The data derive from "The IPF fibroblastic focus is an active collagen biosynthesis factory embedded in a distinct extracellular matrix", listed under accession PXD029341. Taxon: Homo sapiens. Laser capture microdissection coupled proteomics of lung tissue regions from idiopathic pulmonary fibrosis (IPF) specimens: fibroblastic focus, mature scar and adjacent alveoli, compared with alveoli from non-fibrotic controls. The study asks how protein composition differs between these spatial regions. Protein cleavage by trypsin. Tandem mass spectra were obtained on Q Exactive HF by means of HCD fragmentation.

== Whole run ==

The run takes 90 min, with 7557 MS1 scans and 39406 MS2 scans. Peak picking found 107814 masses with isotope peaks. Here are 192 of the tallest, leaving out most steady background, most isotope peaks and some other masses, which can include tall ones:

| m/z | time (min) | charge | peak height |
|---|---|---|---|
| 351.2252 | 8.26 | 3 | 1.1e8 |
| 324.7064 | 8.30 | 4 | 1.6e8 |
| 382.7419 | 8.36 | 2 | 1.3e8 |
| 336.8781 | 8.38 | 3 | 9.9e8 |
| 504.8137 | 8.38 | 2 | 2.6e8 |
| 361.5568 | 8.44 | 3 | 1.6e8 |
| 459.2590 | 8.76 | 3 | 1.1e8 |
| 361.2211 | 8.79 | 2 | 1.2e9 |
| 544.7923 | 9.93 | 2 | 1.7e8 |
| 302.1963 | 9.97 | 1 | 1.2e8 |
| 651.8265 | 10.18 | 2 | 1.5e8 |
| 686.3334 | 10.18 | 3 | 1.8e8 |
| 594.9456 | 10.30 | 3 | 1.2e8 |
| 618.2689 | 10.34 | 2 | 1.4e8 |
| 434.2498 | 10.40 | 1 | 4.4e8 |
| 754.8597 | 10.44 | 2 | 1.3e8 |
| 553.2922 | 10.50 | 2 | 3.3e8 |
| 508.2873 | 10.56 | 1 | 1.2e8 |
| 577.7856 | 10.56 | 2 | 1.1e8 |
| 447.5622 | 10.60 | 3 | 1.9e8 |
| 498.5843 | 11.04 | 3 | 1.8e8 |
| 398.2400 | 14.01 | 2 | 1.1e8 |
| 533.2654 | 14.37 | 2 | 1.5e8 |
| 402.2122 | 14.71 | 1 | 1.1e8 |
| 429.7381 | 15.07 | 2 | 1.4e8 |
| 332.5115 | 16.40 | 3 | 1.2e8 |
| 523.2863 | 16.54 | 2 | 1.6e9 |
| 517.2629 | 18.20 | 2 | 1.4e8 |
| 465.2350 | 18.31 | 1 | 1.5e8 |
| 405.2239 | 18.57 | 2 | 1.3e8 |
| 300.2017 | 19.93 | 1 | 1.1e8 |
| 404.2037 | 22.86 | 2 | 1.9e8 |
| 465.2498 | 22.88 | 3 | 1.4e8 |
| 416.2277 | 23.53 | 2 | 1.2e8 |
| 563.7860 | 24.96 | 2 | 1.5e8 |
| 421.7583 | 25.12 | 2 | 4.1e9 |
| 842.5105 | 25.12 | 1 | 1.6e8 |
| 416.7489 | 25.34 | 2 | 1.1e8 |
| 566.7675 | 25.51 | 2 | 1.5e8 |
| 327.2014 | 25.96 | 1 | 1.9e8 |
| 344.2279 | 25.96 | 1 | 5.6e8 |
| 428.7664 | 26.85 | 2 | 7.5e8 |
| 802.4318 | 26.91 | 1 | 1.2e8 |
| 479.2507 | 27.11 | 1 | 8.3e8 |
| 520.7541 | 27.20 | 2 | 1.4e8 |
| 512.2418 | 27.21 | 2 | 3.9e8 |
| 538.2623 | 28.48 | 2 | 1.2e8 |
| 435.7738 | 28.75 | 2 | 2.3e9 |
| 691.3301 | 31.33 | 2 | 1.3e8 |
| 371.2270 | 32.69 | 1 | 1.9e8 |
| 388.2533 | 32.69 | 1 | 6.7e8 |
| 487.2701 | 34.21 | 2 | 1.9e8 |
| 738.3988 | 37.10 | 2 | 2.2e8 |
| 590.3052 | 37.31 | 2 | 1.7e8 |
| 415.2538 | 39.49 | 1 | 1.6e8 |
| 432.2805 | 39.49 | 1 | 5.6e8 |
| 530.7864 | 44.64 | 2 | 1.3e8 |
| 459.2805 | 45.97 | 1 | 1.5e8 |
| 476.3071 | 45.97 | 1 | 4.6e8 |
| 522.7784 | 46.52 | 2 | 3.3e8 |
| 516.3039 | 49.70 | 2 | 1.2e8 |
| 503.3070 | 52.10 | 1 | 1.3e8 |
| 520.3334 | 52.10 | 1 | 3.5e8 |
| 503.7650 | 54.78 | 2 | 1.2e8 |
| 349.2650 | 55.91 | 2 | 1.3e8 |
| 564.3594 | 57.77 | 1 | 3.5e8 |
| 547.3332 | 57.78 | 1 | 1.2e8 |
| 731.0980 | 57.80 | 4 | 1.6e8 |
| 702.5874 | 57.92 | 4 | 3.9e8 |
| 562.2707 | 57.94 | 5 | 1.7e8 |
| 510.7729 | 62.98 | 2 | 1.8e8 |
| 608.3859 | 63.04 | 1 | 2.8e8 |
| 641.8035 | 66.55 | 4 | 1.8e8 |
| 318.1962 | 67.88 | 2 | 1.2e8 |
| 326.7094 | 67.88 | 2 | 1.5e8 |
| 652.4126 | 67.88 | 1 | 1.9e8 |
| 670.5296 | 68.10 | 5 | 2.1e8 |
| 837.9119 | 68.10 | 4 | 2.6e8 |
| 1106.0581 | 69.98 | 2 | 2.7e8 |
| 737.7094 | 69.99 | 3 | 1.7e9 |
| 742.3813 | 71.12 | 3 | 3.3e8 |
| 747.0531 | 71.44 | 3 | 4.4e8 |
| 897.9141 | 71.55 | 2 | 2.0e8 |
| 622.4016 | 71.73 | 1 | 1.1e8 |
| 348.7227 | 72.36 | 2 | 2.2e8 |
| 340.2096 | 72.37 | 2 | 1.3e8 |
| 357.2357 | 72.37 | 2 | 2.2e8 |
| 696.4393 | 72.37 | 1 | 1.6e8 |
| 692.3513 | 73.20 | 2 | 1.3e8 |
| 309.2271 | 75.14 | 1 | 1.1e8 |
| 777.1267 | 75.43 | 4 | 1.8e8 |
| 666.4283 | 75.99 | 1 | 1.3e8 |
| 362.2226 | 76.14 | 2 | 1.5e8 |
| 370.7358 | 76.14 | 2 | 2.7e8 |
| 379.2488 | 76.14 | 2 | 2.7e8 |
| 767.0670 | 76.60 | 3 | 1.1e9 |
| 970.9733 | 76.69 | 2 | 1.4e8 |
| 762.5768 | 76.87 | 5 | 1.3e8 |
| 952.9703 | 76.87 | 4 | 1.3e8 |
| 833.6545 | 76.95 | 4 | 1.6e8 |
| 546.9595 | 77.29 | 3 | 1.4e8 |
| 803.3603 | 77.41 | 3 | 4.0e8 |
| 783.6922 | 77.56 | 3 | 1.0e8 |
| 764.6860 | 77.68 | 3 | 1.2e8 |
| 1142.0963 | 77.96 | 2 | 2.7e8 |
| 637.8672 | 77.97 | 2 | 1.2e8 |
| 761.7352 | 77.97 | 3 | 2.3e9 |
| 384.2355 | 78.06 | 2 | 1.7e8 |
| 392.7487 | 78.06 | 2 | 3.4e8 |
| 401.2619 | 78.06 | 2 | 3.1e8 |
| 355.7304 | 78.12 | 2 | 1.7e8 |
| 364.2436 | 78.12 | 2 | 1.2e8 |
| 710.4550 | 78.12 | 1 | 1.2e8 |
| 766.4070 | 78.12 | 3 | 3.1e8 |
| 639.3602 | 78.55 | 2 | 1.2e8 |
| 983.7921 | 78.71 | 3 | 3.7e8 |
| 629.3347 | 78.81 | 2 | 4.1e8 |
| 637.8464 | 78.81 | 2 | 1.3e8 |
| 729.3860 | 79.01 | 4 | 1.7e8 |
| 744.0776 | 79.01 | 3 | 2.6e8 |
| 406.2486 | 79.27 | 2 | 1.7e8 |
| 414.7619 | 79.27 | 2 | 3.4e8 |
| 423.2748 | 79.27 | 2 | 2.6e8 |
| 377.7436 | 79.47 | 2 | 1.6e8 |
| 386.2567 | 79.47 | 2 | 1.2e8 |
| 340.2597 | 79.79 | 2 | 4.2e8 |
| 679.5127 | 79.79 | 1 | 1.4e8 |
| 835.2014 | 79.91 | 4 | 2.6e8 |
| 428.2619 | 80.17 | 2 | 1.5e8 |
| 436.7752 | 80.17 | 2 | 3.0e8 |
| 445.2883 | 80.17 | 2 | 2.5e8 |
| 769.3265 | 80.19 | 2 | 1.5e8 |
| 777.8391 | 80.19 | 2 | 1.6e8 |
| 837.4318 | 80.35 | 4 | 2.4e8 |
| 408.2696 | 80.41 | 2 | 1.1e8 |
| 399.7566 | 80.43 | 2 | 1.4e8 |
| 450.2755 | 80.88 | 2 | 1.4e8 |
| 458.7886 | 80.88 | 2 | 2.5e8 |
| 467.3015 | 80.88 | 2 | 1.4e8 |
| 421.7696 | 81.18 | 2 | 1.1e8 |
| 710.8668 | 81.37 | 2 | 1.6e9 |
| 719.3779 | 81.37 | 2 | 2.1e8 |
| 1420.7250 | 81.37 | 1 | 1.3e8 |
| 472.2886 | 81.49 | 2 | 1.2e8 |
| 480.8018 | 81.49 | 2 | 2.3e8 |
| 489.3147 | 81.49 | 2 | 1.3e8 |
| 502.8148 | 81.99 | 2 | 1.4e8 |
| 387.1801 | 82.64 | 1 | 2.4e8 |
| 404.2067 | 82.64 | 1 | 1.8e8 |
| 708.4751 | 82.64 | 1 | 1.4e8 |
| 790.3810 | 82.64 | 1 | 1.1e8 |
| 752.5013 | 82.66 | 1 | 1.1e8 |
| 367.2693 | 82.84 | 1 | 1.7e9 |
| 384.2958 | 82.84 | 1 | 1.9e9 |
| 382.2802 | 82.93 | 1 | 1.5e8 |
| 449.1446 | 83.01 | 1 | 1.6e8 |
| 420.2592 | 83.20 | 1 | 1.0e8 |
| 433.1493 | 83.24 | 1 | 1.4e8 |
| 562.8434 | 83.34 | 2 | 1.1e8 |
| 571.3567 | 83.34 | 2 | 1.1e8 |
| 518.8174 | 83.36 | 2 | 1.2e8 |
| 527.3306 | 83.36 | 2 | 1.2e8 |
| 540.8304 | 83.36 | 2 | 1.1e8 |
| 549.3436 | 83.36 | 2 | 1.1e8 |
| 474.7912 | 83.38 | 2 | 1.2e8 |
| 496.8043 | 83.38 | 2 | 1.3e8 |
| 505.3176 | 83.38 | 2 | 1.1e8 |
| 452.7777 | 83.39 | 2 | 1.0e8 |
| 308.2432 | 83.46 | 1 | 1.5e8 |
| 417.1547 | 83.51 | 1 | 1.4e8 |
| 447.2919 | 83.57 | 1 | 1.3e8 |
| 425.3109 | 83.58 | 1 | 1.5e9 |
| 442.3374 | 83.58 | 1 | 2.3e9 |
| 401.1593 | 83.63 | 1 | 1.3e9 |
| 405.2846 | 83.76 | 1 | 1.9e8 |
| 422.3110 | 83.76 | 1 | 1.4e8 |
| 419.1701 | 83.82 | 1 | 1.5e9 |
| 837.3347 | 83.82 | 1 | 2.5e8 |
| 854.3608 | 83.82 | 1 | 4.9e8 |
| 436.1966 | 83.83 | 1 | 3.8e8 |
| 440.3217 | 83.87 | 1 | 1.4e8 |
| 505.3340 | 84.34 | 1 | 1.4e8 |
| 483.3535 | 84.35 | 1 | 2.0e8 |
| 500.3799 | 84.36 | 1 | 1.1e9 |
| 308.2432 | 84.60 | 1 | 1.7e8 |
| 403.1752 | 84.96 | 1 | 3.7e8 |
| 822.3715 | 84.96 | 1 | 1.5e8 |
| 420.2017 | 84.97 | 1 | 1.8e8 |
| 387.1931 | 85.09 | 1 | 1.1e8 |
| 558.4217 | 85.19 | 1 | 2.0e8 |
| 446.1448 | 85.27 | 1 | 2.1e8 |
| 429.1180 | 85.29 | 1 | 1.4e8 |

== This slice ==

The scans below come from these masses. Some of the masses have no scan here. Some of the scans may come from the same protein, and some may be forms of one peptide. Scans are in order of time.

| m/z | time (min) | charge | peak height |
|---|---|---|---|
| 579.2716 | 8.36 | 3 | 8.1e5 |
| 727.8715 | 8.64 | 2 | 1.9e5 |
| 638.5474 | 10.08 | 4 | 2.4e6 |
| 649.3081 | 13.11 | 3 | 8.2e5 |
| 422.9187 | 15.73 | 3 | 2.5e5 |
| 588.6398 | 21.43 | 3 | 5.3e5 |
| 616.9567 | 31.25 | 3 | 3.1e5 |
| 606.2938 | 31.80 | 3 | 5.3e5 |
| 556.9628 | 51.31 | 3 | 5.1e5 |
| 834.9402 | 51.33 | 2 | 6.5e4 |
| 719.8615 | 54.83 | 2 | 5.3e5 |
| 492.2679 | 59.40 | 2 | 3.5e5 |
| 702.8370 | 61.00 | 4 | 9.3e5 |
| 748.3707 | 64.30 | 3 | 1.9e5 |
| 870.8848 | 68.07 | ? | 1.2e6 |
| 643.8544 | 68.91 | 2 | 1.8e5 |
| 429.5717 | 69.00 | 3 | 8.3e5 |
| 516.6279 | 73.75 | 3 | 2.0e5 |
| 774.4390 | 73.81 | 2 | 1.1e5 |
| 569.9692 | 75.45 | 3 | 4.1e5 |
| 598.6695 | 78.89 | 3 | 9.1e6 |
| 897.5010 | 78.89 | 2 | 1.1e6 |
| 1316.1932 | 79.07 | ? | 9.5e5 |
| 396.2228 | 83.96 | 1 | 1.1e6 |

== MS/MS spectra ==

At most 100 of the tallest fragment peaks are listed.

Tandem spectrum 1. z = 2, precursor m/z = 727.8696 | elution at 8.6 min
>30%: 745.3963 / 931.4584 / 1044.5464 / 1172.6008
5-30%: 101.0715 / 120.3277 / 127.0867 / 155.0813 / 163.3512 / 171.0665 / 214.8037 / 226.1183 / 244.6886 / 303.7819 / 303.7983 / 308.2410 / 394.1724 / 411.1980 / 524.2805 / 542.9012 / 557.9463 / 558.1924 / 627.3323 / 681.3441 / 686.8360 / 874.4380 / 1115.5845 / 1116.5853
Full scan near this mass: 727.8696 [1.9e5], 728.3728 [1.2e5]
Matched peaks:
931.4584	y8
1044.5464	y9
1115.5845	y10
524.2805	b5
101.0715	Imm-Q
1116.5853	y10 M+1
Top candidate: [Acetyl]-AEPALLPAAQM[Oxidation]ER
P(correct): 90%
Source protein: Rho GTPase-activating protein 40 (ARHGAP40, Q5TG30)

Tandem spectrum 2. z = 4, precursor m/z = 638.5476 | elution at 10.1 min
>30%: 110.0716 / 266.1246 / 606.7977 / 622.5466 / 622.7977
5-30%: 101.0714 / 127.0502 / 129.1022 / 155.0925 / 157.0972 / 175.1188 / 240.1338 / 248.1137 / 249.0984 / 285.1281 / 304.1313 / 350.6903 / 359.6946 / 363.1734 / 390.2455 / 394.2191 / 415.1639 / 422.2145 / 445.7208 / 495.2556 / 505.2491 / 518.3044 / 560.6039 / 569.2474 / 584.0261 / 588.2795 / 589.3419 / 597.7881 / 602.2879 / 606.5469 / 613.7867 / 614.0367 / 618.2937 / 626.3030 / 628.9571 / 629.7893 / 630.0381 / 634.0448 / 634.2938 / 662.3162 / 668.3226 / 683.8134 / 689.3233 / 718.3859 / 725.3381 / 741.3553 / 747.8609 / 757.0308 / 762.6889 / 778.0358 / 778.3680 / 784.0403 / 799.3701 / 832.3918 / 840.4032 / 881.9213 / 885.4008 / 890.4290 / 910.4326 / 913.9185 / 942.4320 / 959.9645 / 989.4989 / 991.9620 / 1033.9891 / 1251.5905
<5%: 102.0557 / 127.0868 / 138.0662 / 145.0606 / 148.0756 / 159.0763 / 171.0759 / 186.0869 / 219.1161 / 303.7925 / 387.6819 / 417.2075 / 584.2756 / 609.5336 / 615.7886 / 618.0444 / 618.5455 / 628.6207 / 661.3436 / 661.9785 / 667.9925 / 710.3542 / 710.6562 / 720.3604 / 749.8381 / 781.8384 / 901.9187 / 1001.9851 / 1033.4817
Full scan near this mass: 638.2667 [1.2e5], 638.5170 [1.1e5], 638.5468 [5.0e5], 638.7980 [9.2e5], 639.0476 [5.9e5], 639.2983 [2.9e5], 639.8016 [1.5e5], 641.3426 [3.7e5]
Matched peaks:
175.1188	y1
390.2455	y3
518.3044	y4
589.3419	y5
718.3859	y6
359.6946	y6 2+
240.1338	y6 3+
417.2075	y7 2+
890.4290	y8
445.7208	y8 2+
989.4989	y9
495.2556	y9 2+
634.2938	y11 2+
913.9185	y16 2+
942.4320	y17 2+
628.6207	y17 3+
991.9620	y18 2+
710.6562	y19 3+
762.6889	y21 3+
266.1246	b2
422.2145	b4
569.2474	b5
285.1281	b5 2+
668.3226	b6
725.3381	b7
363.1734	b7 2+
781.8384	b14 2+
350.6903	y6-H2O 2+
248.1137	b2-H2O
249.0984	b2-NH3
505.2491	b5-CH4SO
661.3436	b7-CH4SO
394.2191	a4
622.5466	prec-CH4SO 4+
634.0448	prec-H2O 4+
304.1313	internal GVM[Oxidation]
101.0714	Imm-Q
102.0557	Imm-E
110.0716	Imm-H
622.7977	prec-CH4SO 4+ M+1
628.9571	y17 3+ M+1
Top candidate: HQGVM[Oxidation]VGMGQKDS[Formyl]YVGDEAQSKR
P(correct): 60%
Lower-ranked matches: HQGVM[Oxidation]VGMGQK[Formyl]DSYVGDEAQSKR, 30%
Too few site-determining ions to place the modification firmly.
Source protein: Actin, cytoplasmic 2 (ACTG1, P63261) (or a close relative)

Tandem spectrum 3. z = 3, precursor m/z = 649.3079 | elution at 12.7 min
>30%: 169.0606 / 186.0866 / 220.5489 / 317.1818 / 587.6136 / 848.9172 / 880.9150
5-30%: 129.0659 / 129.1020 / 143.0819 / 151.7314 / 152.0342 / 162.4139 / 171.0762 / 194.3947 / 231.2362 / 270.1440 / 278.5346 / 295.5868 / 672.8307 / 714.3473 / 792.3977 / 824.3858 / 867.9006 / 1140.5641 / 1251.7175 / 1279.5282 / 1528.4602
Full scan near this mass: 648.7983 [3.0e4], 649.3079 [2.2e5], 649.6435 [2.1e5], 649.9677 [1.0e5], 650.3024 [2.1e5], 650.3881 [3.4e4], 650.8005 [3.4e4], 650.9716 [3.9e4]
Matched peaks:
317.1818	y3
1140.5641	y12
672.8307	y14 2+
824.3858	y17 2+
880.9150	y18 2+
587.6136	y18 3+
186.0866	b2
129.1020	y1-H2O
792.3977	y17-CH4SO 2+
848.9172	y18-CH4SO 2+
169.0606	b2-NH3
270.1440	internal P[Oxidation]GV
Top candidate: GQP[Oxidation]GVM[Oxidation]GFP[Oxidation]GPKGANGEP[Oxidation]GK
P(correct): 35%
Source protein: Collagen alpha-1(II) chain (COL2A1, P02458), if the peptide is right

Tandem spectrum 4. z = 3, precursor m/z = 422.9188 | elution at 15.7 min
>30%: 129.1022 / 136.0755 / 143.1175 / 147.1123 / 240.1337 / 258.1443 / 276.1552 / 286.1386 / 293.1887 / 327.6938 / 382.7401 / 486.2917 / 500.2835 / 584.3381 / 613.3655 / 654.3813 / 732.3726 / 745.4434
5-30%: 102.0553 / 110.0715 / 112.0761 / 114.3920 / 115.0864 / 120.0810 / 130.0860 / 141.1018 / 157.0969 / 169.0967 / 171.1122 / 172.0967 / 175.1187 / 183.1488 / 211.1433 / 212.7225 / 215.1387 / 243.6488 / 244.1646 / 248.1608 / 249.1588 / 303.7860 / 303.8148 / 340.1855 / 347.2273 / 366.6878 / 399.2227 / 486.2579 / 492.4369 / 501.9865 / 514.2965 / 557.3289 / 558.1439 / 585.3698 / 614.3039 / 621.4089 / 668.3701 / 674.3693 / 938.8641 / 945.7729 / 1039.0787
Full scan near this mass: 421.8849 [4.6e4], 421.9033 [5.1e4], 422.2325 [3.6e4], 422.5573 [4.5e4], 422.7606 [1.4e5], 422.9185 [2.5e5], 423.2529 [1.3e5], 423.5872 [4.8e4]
Matched peaks: no ion series assigned
Top candidate: unidentified

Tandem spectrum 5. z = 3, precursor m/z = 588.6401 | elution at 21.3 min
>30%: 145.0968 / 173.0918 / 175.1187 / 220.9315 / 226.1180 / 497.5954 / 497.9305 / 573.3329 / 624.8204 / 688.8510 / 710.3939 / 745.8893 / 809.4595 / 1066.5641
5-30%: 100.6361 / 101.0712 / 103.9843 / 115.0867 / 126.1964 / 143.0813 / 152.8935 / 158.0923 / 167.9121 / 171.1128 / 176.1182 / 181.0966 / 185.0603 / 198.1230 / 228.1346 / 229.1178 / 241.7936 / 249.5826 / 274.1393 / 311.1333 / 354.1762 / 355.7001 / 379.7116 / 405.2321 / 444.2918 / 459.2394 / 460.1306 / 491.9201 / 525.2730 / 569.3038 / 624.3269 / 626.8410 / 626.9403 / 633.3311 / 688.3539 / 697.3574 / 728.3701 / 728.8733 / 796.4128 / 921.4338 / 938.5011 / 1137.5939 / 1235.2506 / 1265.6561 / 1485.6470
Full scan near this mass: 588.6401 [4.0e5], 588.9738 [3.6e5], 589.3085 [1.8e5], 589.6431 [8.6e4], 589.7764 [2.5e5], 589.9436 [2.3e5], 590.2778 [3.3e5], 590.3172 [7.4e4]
Matched peaks:
175.1187	y1
444.2918	y3
573.3329	y4
710.3939	y5
355.7001	y5 2+
809.4595	y6
405.2321	y6 2+
938.5011	y7
1066.5641	y8
1137.5939	y9
569.3038	y9 2+
1265.6561	y10
633.3311	y10 2+
697.3574	y11 2+
745.8893	y12 2+
497.5954	y12 3+
796.4128	y13 2+
173.0918	b2
274.1393	b3
158.0923	y1-NH3
525.2730	y8-NH3 2+
624.3269	y10-H2O 2+
624.8204	y10-NH3 2+
688.3539	y11-H2O 2+
688.8510	y11-NH3 2+
145.0968	a2
198.1230	internal PQ-CO
226.1180	internal PQ
229.1178	internal EV
354.1762	internal PQQ
101.0712	Imm-Q
497.9305	y12 3+ M+1
Top candidate: TATPQQAQEVHEK[Formyl]LR
P(correct): 85%
Source protein: Triosephosphate isomerase (TPI1, P60174)

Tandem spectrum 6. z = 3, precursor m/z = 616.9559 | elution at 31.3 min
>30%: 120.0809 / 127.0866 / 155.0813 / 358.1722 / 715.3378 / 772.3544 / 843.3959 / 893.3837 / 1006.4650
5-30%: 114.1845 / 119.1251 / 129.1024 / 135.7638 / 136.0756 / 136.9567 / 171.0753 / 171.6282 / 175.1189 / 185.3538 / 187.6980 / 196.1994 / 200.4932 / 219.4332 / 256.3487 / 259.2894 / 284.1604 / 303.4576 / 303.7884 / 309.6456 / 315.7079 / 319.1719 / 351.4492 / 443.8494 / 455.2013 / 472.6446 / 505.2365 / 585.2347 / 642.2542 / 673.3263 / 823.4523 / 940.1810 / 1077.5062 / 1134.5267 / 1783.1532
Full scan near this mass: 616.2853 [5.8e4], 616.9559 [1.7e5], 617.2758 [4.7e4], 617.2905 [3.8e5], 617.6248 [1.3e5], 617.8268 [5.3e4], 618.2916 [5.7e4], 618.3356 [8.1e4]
Matched peaks:
175.1189	y1
319.1719	y3
505.2365	y5
309.6456	y6 2+
715.3378	y7
358.1722	y7 2+
772.3544	y8
843.3959	y9
155.0813	b2
585.2347	b6
642.2542	b7
893.3837	b10
1006.4650	b11
1077.5062	b12
1134.5267	b13
127.0866	a2
171.0753	internal P[Oxidation]G
Top candidate: GPP[Oxidation]GP[Oxidation]M[Oxidation]GPPGLAGPP[Oxidation]GESGR
P(correct): 30%
Lower-ranked matches: GP[Oxidation]P[Oxidation]GPM[Oxidation]GPPGLAGPP[Oxidation]GESGR, 20%; GP[Oxidation]P[Oxidation]GP[Oxidation]MGPPGLAGPP[Oxidation]GESGR, 5%; GPP[Oxidation]GPM[Oxidation]GPP[Oxidation]GLAGPP[Oxidation]GESGR, 5%
Too few site-determining ions to place the modification firmly.
Source protein: Collagen alpha-1(I) chain (COL1A1, P02452), if the peptide is right

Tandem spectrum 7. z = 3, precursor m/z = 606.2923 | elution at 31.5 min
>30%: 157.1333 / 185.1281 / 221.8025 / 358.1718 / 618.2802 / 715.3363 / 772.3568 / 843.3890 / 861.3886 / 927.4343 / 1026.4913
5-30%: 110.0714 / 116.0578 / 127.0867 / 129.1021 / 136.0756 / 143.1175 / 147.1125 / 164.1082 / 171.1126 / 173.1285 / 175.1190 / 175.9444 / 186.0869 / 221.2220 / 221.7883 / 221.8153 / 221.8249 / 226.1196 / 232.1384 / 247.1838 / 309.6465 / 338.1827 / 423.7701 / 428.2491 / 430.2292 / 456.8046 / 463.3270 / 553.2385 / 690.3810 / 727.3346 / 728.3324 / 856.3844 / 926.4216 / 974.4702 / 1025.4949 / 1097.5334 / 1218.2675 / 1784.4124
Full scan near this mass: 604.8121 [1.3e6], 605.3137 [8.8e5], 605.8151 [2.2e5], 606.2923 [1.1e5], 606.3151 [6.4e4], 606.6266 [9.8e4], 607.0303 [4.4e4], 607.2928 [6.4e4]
Matched peaks:
175.1190	y1
232.1384	y2
618.2802	y6
309.6465	y6 2+
715.3363	y7
358.1718	y7 2+
772.3568	y8
843.3890	y9
553.2385	b6
861.3886	b10
974.4702	b11
127.0867	a2
226.1196	internal AGP
Top candidate: GPP[Oxidation]GPMGPPGLAGPP[Oxidation]GESGR
P(correct): 25%
Lower-ranked matches: GPPGPMGPP[Oxidation]GLAGPP[Oxidation]GESGR, 10%
Too few site-determining ions to place the modification firmly.
Source protein: Collagen alpha-1(I) chain (COL1A1, P02452), if the peptide is right

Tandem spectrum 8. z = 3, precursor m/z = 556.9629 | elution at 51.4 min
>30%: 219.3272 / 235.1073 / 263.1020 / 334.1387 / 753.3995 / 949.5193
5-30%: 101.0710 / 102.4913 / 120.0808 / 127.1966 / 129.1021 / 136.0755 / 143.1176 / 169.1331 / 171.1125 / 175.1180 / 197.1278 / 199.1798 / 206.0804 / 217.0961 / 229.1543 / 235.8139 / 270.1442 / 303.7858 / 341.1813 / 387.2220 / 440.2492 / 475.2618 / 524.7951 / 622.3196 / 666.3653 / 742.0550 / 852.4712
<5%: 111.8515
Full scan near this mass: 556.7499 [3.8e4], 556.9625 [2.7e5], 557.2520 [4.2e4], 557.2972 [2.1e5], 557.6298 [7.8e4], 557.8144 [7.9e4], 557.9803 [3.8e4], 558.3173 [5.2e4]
Matched peaks:
175.1180	y1
666.3653	y6
753.3995	y7
852.4712	y8
949.5193	y9
475.2618	y9 2+
524.7951	y10 2+
263.1020	b2
334.1387	b3
235.1073	a2
143.1176	internal AV-CO
169.1331	internal VP-CO
171.1125	internal AV
197.1278	internal VP
341.1813	internal PVSG
387.2220	internal VSTV
120.0808	Imm-F
Top candidate: DFAVSTVPVSGPSHLR
P(correct): 99%
Source protein: Putative hydrolase DDAH2 (DDAH2, O95865)

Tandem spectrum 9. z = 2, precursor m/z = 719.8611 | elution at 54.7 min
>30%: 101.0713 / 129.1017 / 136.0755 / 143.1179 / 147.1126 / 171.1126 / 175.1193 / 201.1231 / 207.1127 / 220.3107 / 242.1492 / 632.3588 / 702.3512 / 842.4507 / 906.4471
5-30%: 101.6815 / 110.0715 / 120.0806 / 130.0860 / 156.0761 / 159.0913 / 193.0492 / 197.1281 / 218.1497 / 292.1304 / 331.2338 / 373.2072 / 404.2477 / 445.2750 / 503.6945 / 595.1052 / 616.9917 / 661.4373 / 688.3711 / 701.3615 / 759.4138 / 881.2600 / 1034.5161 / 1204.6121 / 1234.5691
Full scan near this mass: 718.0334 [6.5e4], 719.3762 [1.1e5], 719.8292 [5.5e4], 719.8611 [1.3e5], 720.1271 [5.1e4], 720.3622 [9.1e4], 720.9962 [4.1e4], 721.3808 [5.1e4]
Matched peaks:
147.1126	y1
218.1497	y2
331.2338	y3
445.2750	y4
759.4138	y6
906.4471	y7
1034.5161	y8
171.1126	b2
242.1492	b3
129.1017	y1-H2O
130.0860	y1-NH3
201.1231	y2-NH3
842.4507	y7-CH4SO
1204.6121	y10-CH4SO
143.1179	a2
292.1304	internal YQ
101.0713	Imm-Q
136.0755	Imm-Y
159.0913	Imm-W
Top candidate: AVAYQM[Oxidation]WQNLAK
P(correct): 99%
Source protein: Marginal zone B- and B1-cell-specific protein (MZB1, Q8WU39)

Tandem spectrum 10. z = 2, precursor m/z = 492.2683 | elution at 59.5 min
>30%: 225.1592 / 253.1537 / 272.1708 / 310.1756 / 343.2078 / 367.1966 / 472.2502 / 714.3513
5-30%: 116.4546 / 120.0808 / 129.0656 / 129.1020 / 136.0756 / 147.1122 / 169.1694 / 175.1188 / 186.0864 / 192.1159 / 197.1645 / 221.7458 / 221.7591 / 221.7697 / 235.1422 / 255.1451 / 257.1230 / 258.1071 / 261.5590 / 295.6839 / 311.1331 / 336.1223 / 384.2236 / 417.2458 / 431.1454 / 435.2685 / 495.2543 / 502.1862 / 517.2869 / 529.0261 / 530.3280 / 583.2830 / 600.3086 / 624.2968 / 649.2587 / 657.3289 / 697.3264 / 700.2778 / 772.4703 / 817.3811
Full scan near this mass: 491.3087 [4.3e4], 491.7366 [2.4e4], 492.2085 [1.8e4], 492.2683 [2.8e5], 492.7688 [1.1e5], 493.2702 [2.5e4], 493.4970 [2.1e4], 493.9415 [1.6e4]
Matched peaks:
175.1188	y1
272.1708	y2
343.2078	y3
472.2502	y4
600.3086	y5
657.3289	y6
714.3513	y7
384.2236	b5
255.1451	y2-NH3
583.2830	y5-NH3
697.3264	y7-NH3
495.2543	b6-NH3
624.2968	b7-NH3
186.0864	internal GQ
258.1071	internal QE
Top candidate: GIVGGQEAPR
P(correct): 99%
Source protein: Tryptase beta-2 (TPSB2, P20231) (or a close relative)

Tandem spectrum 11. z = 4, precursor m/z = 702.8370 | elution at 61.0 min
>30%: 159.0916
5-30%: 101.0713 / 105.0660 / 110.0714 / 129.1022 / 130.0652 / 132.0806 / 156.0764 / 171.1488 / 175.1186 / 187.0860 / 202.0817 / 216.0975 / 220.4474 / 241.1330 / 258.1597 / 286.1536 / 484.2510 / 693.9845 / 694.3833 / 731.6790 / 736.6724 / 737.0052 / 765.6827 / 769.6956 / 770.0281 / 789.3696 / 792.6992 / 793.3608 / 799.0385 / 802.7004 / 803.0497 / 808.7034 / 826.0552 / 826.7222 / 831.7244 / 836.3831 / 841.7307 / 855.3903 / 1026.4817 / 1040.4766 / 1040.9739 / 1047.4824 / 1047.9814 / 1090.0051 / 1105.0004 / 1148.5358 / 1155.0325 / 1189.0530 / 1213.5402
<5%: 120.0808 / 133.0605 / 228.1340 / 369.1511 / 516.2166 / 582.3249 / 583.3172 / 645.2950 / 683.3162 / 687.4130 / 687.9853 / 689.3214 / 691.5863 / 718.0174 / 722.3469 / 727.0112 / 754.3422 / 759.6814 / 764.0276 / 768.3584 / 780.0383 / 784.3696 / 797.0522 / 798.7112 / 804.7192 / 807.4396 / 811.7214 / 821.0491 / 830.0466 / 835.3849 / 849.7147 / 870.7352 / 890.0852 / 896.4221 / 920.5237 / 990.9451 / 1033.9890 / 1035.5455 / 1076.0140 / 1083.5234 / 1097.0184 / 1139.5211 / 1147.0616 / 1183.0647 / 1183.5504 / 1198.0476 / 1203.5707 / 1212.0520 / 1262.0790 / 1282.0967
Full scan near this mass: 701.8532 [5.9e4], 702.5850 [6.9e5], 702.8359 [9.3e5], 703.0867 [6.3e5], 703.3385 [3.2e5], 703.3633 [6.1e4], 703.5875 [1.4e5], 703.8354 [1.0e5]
Matched peaks: no ion series assigned
Top candidate: no peptide assigned

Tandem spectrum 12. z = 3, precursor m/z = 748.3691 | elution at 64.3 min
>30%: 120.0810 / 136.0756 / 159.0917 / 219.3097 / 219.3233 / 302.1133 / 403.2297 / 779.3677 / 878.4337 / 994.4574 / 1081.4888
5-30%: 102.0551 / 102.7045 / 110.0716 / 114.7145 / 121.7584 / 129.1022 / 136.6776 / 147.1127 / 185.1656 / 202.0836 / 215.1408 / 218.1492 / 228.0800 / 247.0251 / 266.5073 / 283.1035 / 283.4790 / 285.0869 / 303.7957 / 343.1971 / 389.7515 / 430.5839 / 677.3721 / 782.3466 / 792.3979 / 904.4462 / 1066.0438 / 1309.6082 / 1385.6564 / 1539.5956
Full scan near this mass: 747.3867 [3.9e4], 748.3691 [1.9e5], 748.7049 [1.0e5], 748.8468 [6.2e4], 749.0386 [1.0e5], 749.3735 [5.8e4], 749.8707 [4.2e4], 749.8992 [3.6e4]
Matched peaks: no ion series assigned
Top candidate: no peptide assigned

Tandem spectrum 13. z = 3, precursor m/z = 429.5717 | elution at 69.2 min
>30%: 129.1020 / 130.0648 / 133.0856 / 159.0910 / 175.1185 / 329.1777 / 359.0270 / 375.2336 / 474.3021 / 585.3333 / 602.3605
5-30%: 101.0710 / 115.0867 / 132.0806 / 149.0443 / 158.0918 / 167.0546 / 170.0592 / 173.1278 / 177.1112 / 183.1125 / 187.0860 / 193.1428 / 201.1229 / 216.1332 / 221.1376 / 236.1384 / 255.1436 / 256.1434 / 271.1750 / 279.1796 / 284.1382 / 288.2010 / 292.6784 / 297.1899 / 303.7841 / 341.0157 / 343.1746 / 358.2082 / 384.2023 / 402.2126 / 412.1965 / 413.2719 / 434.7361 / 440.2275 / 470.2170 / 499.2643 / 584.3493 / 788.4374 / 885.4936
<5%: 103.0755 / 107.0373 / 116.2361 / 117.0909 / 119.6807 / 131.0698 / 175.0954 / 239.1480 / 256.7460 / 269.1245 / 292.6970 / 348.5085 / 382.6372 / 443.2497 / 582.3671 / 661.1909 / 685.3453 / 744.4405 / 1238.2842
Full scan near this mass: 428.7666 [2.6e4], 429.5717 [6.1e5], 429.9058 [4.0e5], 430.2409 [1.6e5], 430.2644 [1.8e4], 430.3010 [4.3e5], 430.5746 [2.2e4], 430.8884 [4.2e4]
Matched peaks:
175.1185	y1
288.2010	y2
375.2336	y3
474.3021	y4
602.3605	y5
788.4374	y6
885.4936	y7
443.2497	y7 2+
216.1332	b2
402.2126	b3
499.2643	b4
685.3453	b5
343.1746	b5 2+
158.0918	y1-NH3
271.1750	y2-NH3
358.2082	y3-NH3
584.3493	y5-H2O
585.3333	y5-NH3
292.6784	y5-H2O 2+
434.7361	y7-NH3 2+
384.2023	b3-H2O
173.1278	internal SL-CO
183.1125	internal SL-H2O
201.1229	internal SL
256.1434	internal WP-CO
284.1382	internal WP
412.1965	internal PWQ
470.2170	internal WPW
101.0710	Imm-Q
159.0910	Imm-W
Top candidate: SKWPWQVSLR
P(correct): 99%
Source protein: Tryptase beta-2 (TPSB2, P20231) (or a close relative)

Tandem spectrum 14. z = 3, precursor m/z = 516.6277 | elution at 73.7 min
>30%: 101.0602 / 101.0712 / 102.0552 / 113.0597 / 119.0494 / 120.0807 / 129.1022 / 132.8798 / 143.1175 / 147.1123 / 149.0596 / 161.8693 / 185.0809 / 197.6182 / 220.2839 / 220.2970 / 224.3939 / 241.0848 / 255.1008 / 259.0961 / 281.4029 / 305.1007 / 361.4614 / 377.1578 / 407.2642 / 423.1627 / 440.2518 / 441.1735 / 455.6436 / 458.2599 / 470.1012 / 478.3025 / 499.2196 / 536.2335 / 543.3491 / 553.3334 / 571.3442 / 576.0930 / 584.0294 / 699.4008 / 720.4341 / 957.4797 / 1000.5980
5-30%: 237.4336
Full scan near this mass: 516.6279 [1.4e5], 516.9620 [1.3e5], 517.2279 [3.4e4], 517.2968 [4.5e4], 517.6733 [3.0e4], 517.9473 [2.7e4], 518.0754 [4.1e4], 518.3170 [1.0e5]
Matched peaks:
147.1123	y1
407.2642	y3
478.3025	y4
720.4341	y6
458.2599	b4
571.3442	b5
699.4008	b6
957.4797	b8
129.1022	y1-H2O
440.2518	b4-H2O
553.3334	b5-H2O
543.3491	a5
101.0712	Imm-Q
102.0552	Imm-E
120.0807	Imm-F
Top candidate: K[Methyl]VESLQEEIAFLK
P(correct): 85%
Source protein: Vimentin (VIM, P08670)

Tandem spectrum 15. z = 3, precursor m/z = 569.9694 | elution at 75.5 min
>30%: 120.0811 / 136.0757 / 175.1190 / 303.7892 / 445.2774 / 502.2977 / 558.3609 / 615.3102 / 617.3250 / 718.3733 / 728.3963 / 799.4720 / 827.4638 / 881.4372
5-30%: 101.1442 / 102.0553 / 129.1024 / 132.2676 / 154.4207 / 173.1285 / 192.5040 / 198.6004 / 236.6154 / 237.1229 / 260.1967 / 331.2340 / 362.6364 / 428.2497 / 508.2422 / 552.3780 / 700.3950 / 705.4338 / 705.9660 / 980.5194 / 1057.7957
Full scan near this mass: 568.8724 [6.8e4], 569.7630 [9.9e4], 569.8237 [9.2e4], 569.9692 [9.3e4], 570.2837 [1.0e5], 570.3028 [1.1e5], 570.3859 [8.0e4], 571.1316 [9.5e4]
Matched peaks:
175.1190	y1
502.2977	y4
617.3250	y5
718.3733	y6
881.4372	y7
615.3102	b5
728.3963	b6
827.4638	b7
700.3950	a6
799.4720	a7
102.0553	Imm-E
136.0757	Imm-Y
Top candidate: RELSELVYTDVLDR
P(correct): 99%
Source protein: Marginal zone B- and B1-cell-specific protein (MZB1, Q8WU39)

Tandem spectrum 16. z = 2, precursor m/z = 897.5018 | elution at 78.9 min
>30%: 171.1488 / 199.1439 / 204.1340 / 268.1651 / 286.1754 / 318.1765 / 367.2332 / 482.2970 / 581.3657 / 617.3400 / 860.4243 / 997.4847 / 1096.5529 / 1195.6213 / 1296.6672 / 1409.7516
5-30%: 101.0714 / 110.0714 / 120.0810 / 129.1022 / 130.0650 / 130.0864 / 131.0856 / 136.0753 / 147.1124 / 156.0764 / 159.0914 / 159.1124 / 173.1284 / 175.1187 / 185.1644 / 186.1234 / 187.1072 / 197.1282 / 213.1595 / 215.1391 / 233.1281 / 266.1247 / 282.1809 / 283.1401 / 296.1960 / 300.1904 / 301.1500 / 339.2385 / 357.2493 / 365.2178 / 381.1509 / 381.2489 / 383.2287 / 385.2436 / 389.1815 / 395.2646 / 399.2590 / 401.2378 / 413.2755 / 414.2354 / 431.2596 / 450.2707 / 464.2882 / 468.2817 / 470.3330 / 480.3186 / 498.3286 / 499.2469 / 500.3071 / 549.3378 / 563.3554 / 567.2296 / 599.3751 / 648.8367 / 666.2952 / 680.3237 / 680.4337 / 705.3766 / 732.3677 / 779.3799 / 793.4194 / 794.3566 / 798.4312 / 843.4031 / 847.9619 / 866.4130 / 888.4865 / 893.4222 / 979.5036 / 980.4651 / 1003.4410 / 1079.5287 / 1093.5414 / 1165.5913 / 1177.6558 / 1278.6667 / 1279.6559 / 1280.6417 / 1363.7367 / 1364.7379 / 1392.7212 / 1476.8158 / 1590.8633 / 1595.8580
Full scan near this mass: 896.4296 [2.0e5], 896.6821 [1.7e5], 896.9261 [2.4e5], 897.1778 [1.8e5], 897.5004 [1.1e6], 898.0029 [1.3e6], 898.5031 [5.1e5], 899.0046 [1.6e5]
Matched peaks:
147.1124	y1
204.1340	y2
318.1765	y3
431.2596	y4
617.3400	y5
732.3677	y6
860.4243	y7
997.4847	y8
499.2469	y8 2+
1096.5529	y9
1195.6213	y10
1296.6672	y11
648.8367	y11 2+
1409.7516	y12
705.3766	y12 2+
1595.8580	y14
798.4312	y14 2+
847.9619	y15 2+
199.1439	b2
286.1754	b3
385.2436	b4
498.3286	b5
599.3751	b6
1177.6558	b11
1363.7367	b12
1476.8158	b13
1590.8633	b14
129.1022	y1-H2O
130.0864	y1-NH3
186.1234	y2-H2O
187.1072	y2-NH3
301.1500	y3-NH3
414.2354	y4-NH3
843.4031	y7-NH3
980.4651	y8-NH3
1079.5287	y9-NH3
1278.6667	y11-H2O
1392.7212	y12-NH3
268.1651	b3-H2O
367.2332	b4-H2O
480.3186	b5-H2O
581.3657	b6-H2O
680.4337	b7-H2O
171.1488	a2
357.2493	a4
470.3330	a5
888.4865	prec-H2O 2+
185.1644	internal VL-CO
197.1282	internal LT-H2O
213.1595	internal VL
215.1391	internal LT
266.1247	internal HQ
282.1809	internal SVL-H2O
300.1904	internal SVL
381.1509	internal HQD
399.2590	internal VSVL
401.2378	internal SVLT
413.2755	internal VLTV
567.2296	internal HQDW
101.0714	Imm-Q
110.0714	Imm-H
159.0914	Imm-W
1364.7379	b12 M+1
Top candidate: VVSVLTVVHQDWLNGK
P(correct): 99%
Source protein: Immunoglobulin heavy constant gamma 2 (IGHG2, P01859)

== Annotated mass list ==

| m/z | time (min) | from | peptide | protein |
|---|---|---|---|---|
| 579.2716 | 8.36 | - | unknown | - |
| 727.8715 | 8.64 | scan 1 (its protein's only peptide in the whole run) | [Acetyl]-AEPALLPAAQM[Oxidation]ER | ARHGAP40 (rests on one peptide) |
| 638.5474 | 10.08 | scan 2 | HQGVM[Oxidation]VGMGQKDS[Formyl]YVGDEAQSKR (site uncertain) | ACTG1 (or a close relative) |
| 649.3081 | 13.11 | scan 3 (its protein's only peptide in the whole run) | GQP[Oxidation]GVM[Oxidation]GFP[Oxidation]GPKGANGEP[Oxidation]GK (only a guess) | COL2A1, if the peptide is right (rests on one peptide) |
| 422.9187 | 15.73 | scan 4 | unknown | - |
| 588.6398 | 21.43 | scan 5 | TATPQQAQEVHEK[Formyl]LR | TPI1 |
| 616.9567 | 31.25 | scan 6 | GPP[Oxidation]GP[Oxidation]M[Oxidation]GPPGLAGPP[Oxidation]GESGR (only a guess) | COL1A1, if the peptide is right |
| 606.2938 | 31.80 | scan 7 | GPP[Oxidation]GPMGPPGLAGPP[Oxidation]GESGR (only a guess) | COL1A1, if the peptide is right |
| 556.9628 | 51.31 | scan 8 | DFAVSTVPVSGPSHLR | DDAH2 |
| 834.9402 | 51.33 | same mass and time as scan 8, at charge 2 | DFAVSTVPVSGPSHLR | DDAH2 |
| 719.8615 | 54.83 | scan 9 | AVAYQM[Oxidation]WQNLAK | MZB1 |
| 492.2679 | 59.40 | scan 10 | GIVGGQEAPR | TPSB2 (or a close relative) |
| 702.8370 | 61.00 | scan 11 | unknown | - |
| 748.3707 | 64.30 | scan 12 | unknown | - |
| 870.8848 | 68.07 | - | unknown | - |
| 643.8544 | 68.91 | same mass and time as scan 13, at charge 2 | SKWPWQVSLR | TPSB2 (or a close relative) |
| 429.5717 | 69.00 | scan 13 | SKWPWQVSLR | TPSB2 (or a close relative) |
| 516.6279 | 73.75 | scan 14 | K[Methyl]VESLQEEIAFLK | VIM |
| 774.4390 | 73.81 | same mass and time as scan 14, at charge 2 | K[Methyl]VESLQEEIAFLK | VIM |
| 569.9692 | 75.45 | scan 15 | RELSELVYTDVLDR | MZB1 |
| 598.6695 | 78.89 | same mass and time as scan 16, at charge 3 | VVSVLTVVHQDWLNGK | IGHG2 |
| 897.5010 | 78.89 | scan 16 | VVSVLTVVHQDWLNGK | IGHG2 |
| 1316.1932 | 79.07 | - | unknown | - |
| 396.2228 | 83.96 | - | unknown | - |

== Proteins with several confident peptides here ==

- Scans 9 and 15: 2 peptides of Marginal zone B- and B1-cell-specific protein (MZB1, Q8WU39). These scans cover residues 55-66 and 80-93 of its 189 residues.
- Scans 10 and 13: 2 peptides of Tryptase beta-2 (TPSB2, P20231). These scans cover residues 30-49 of its 275 residues. Each could also come from a close relative.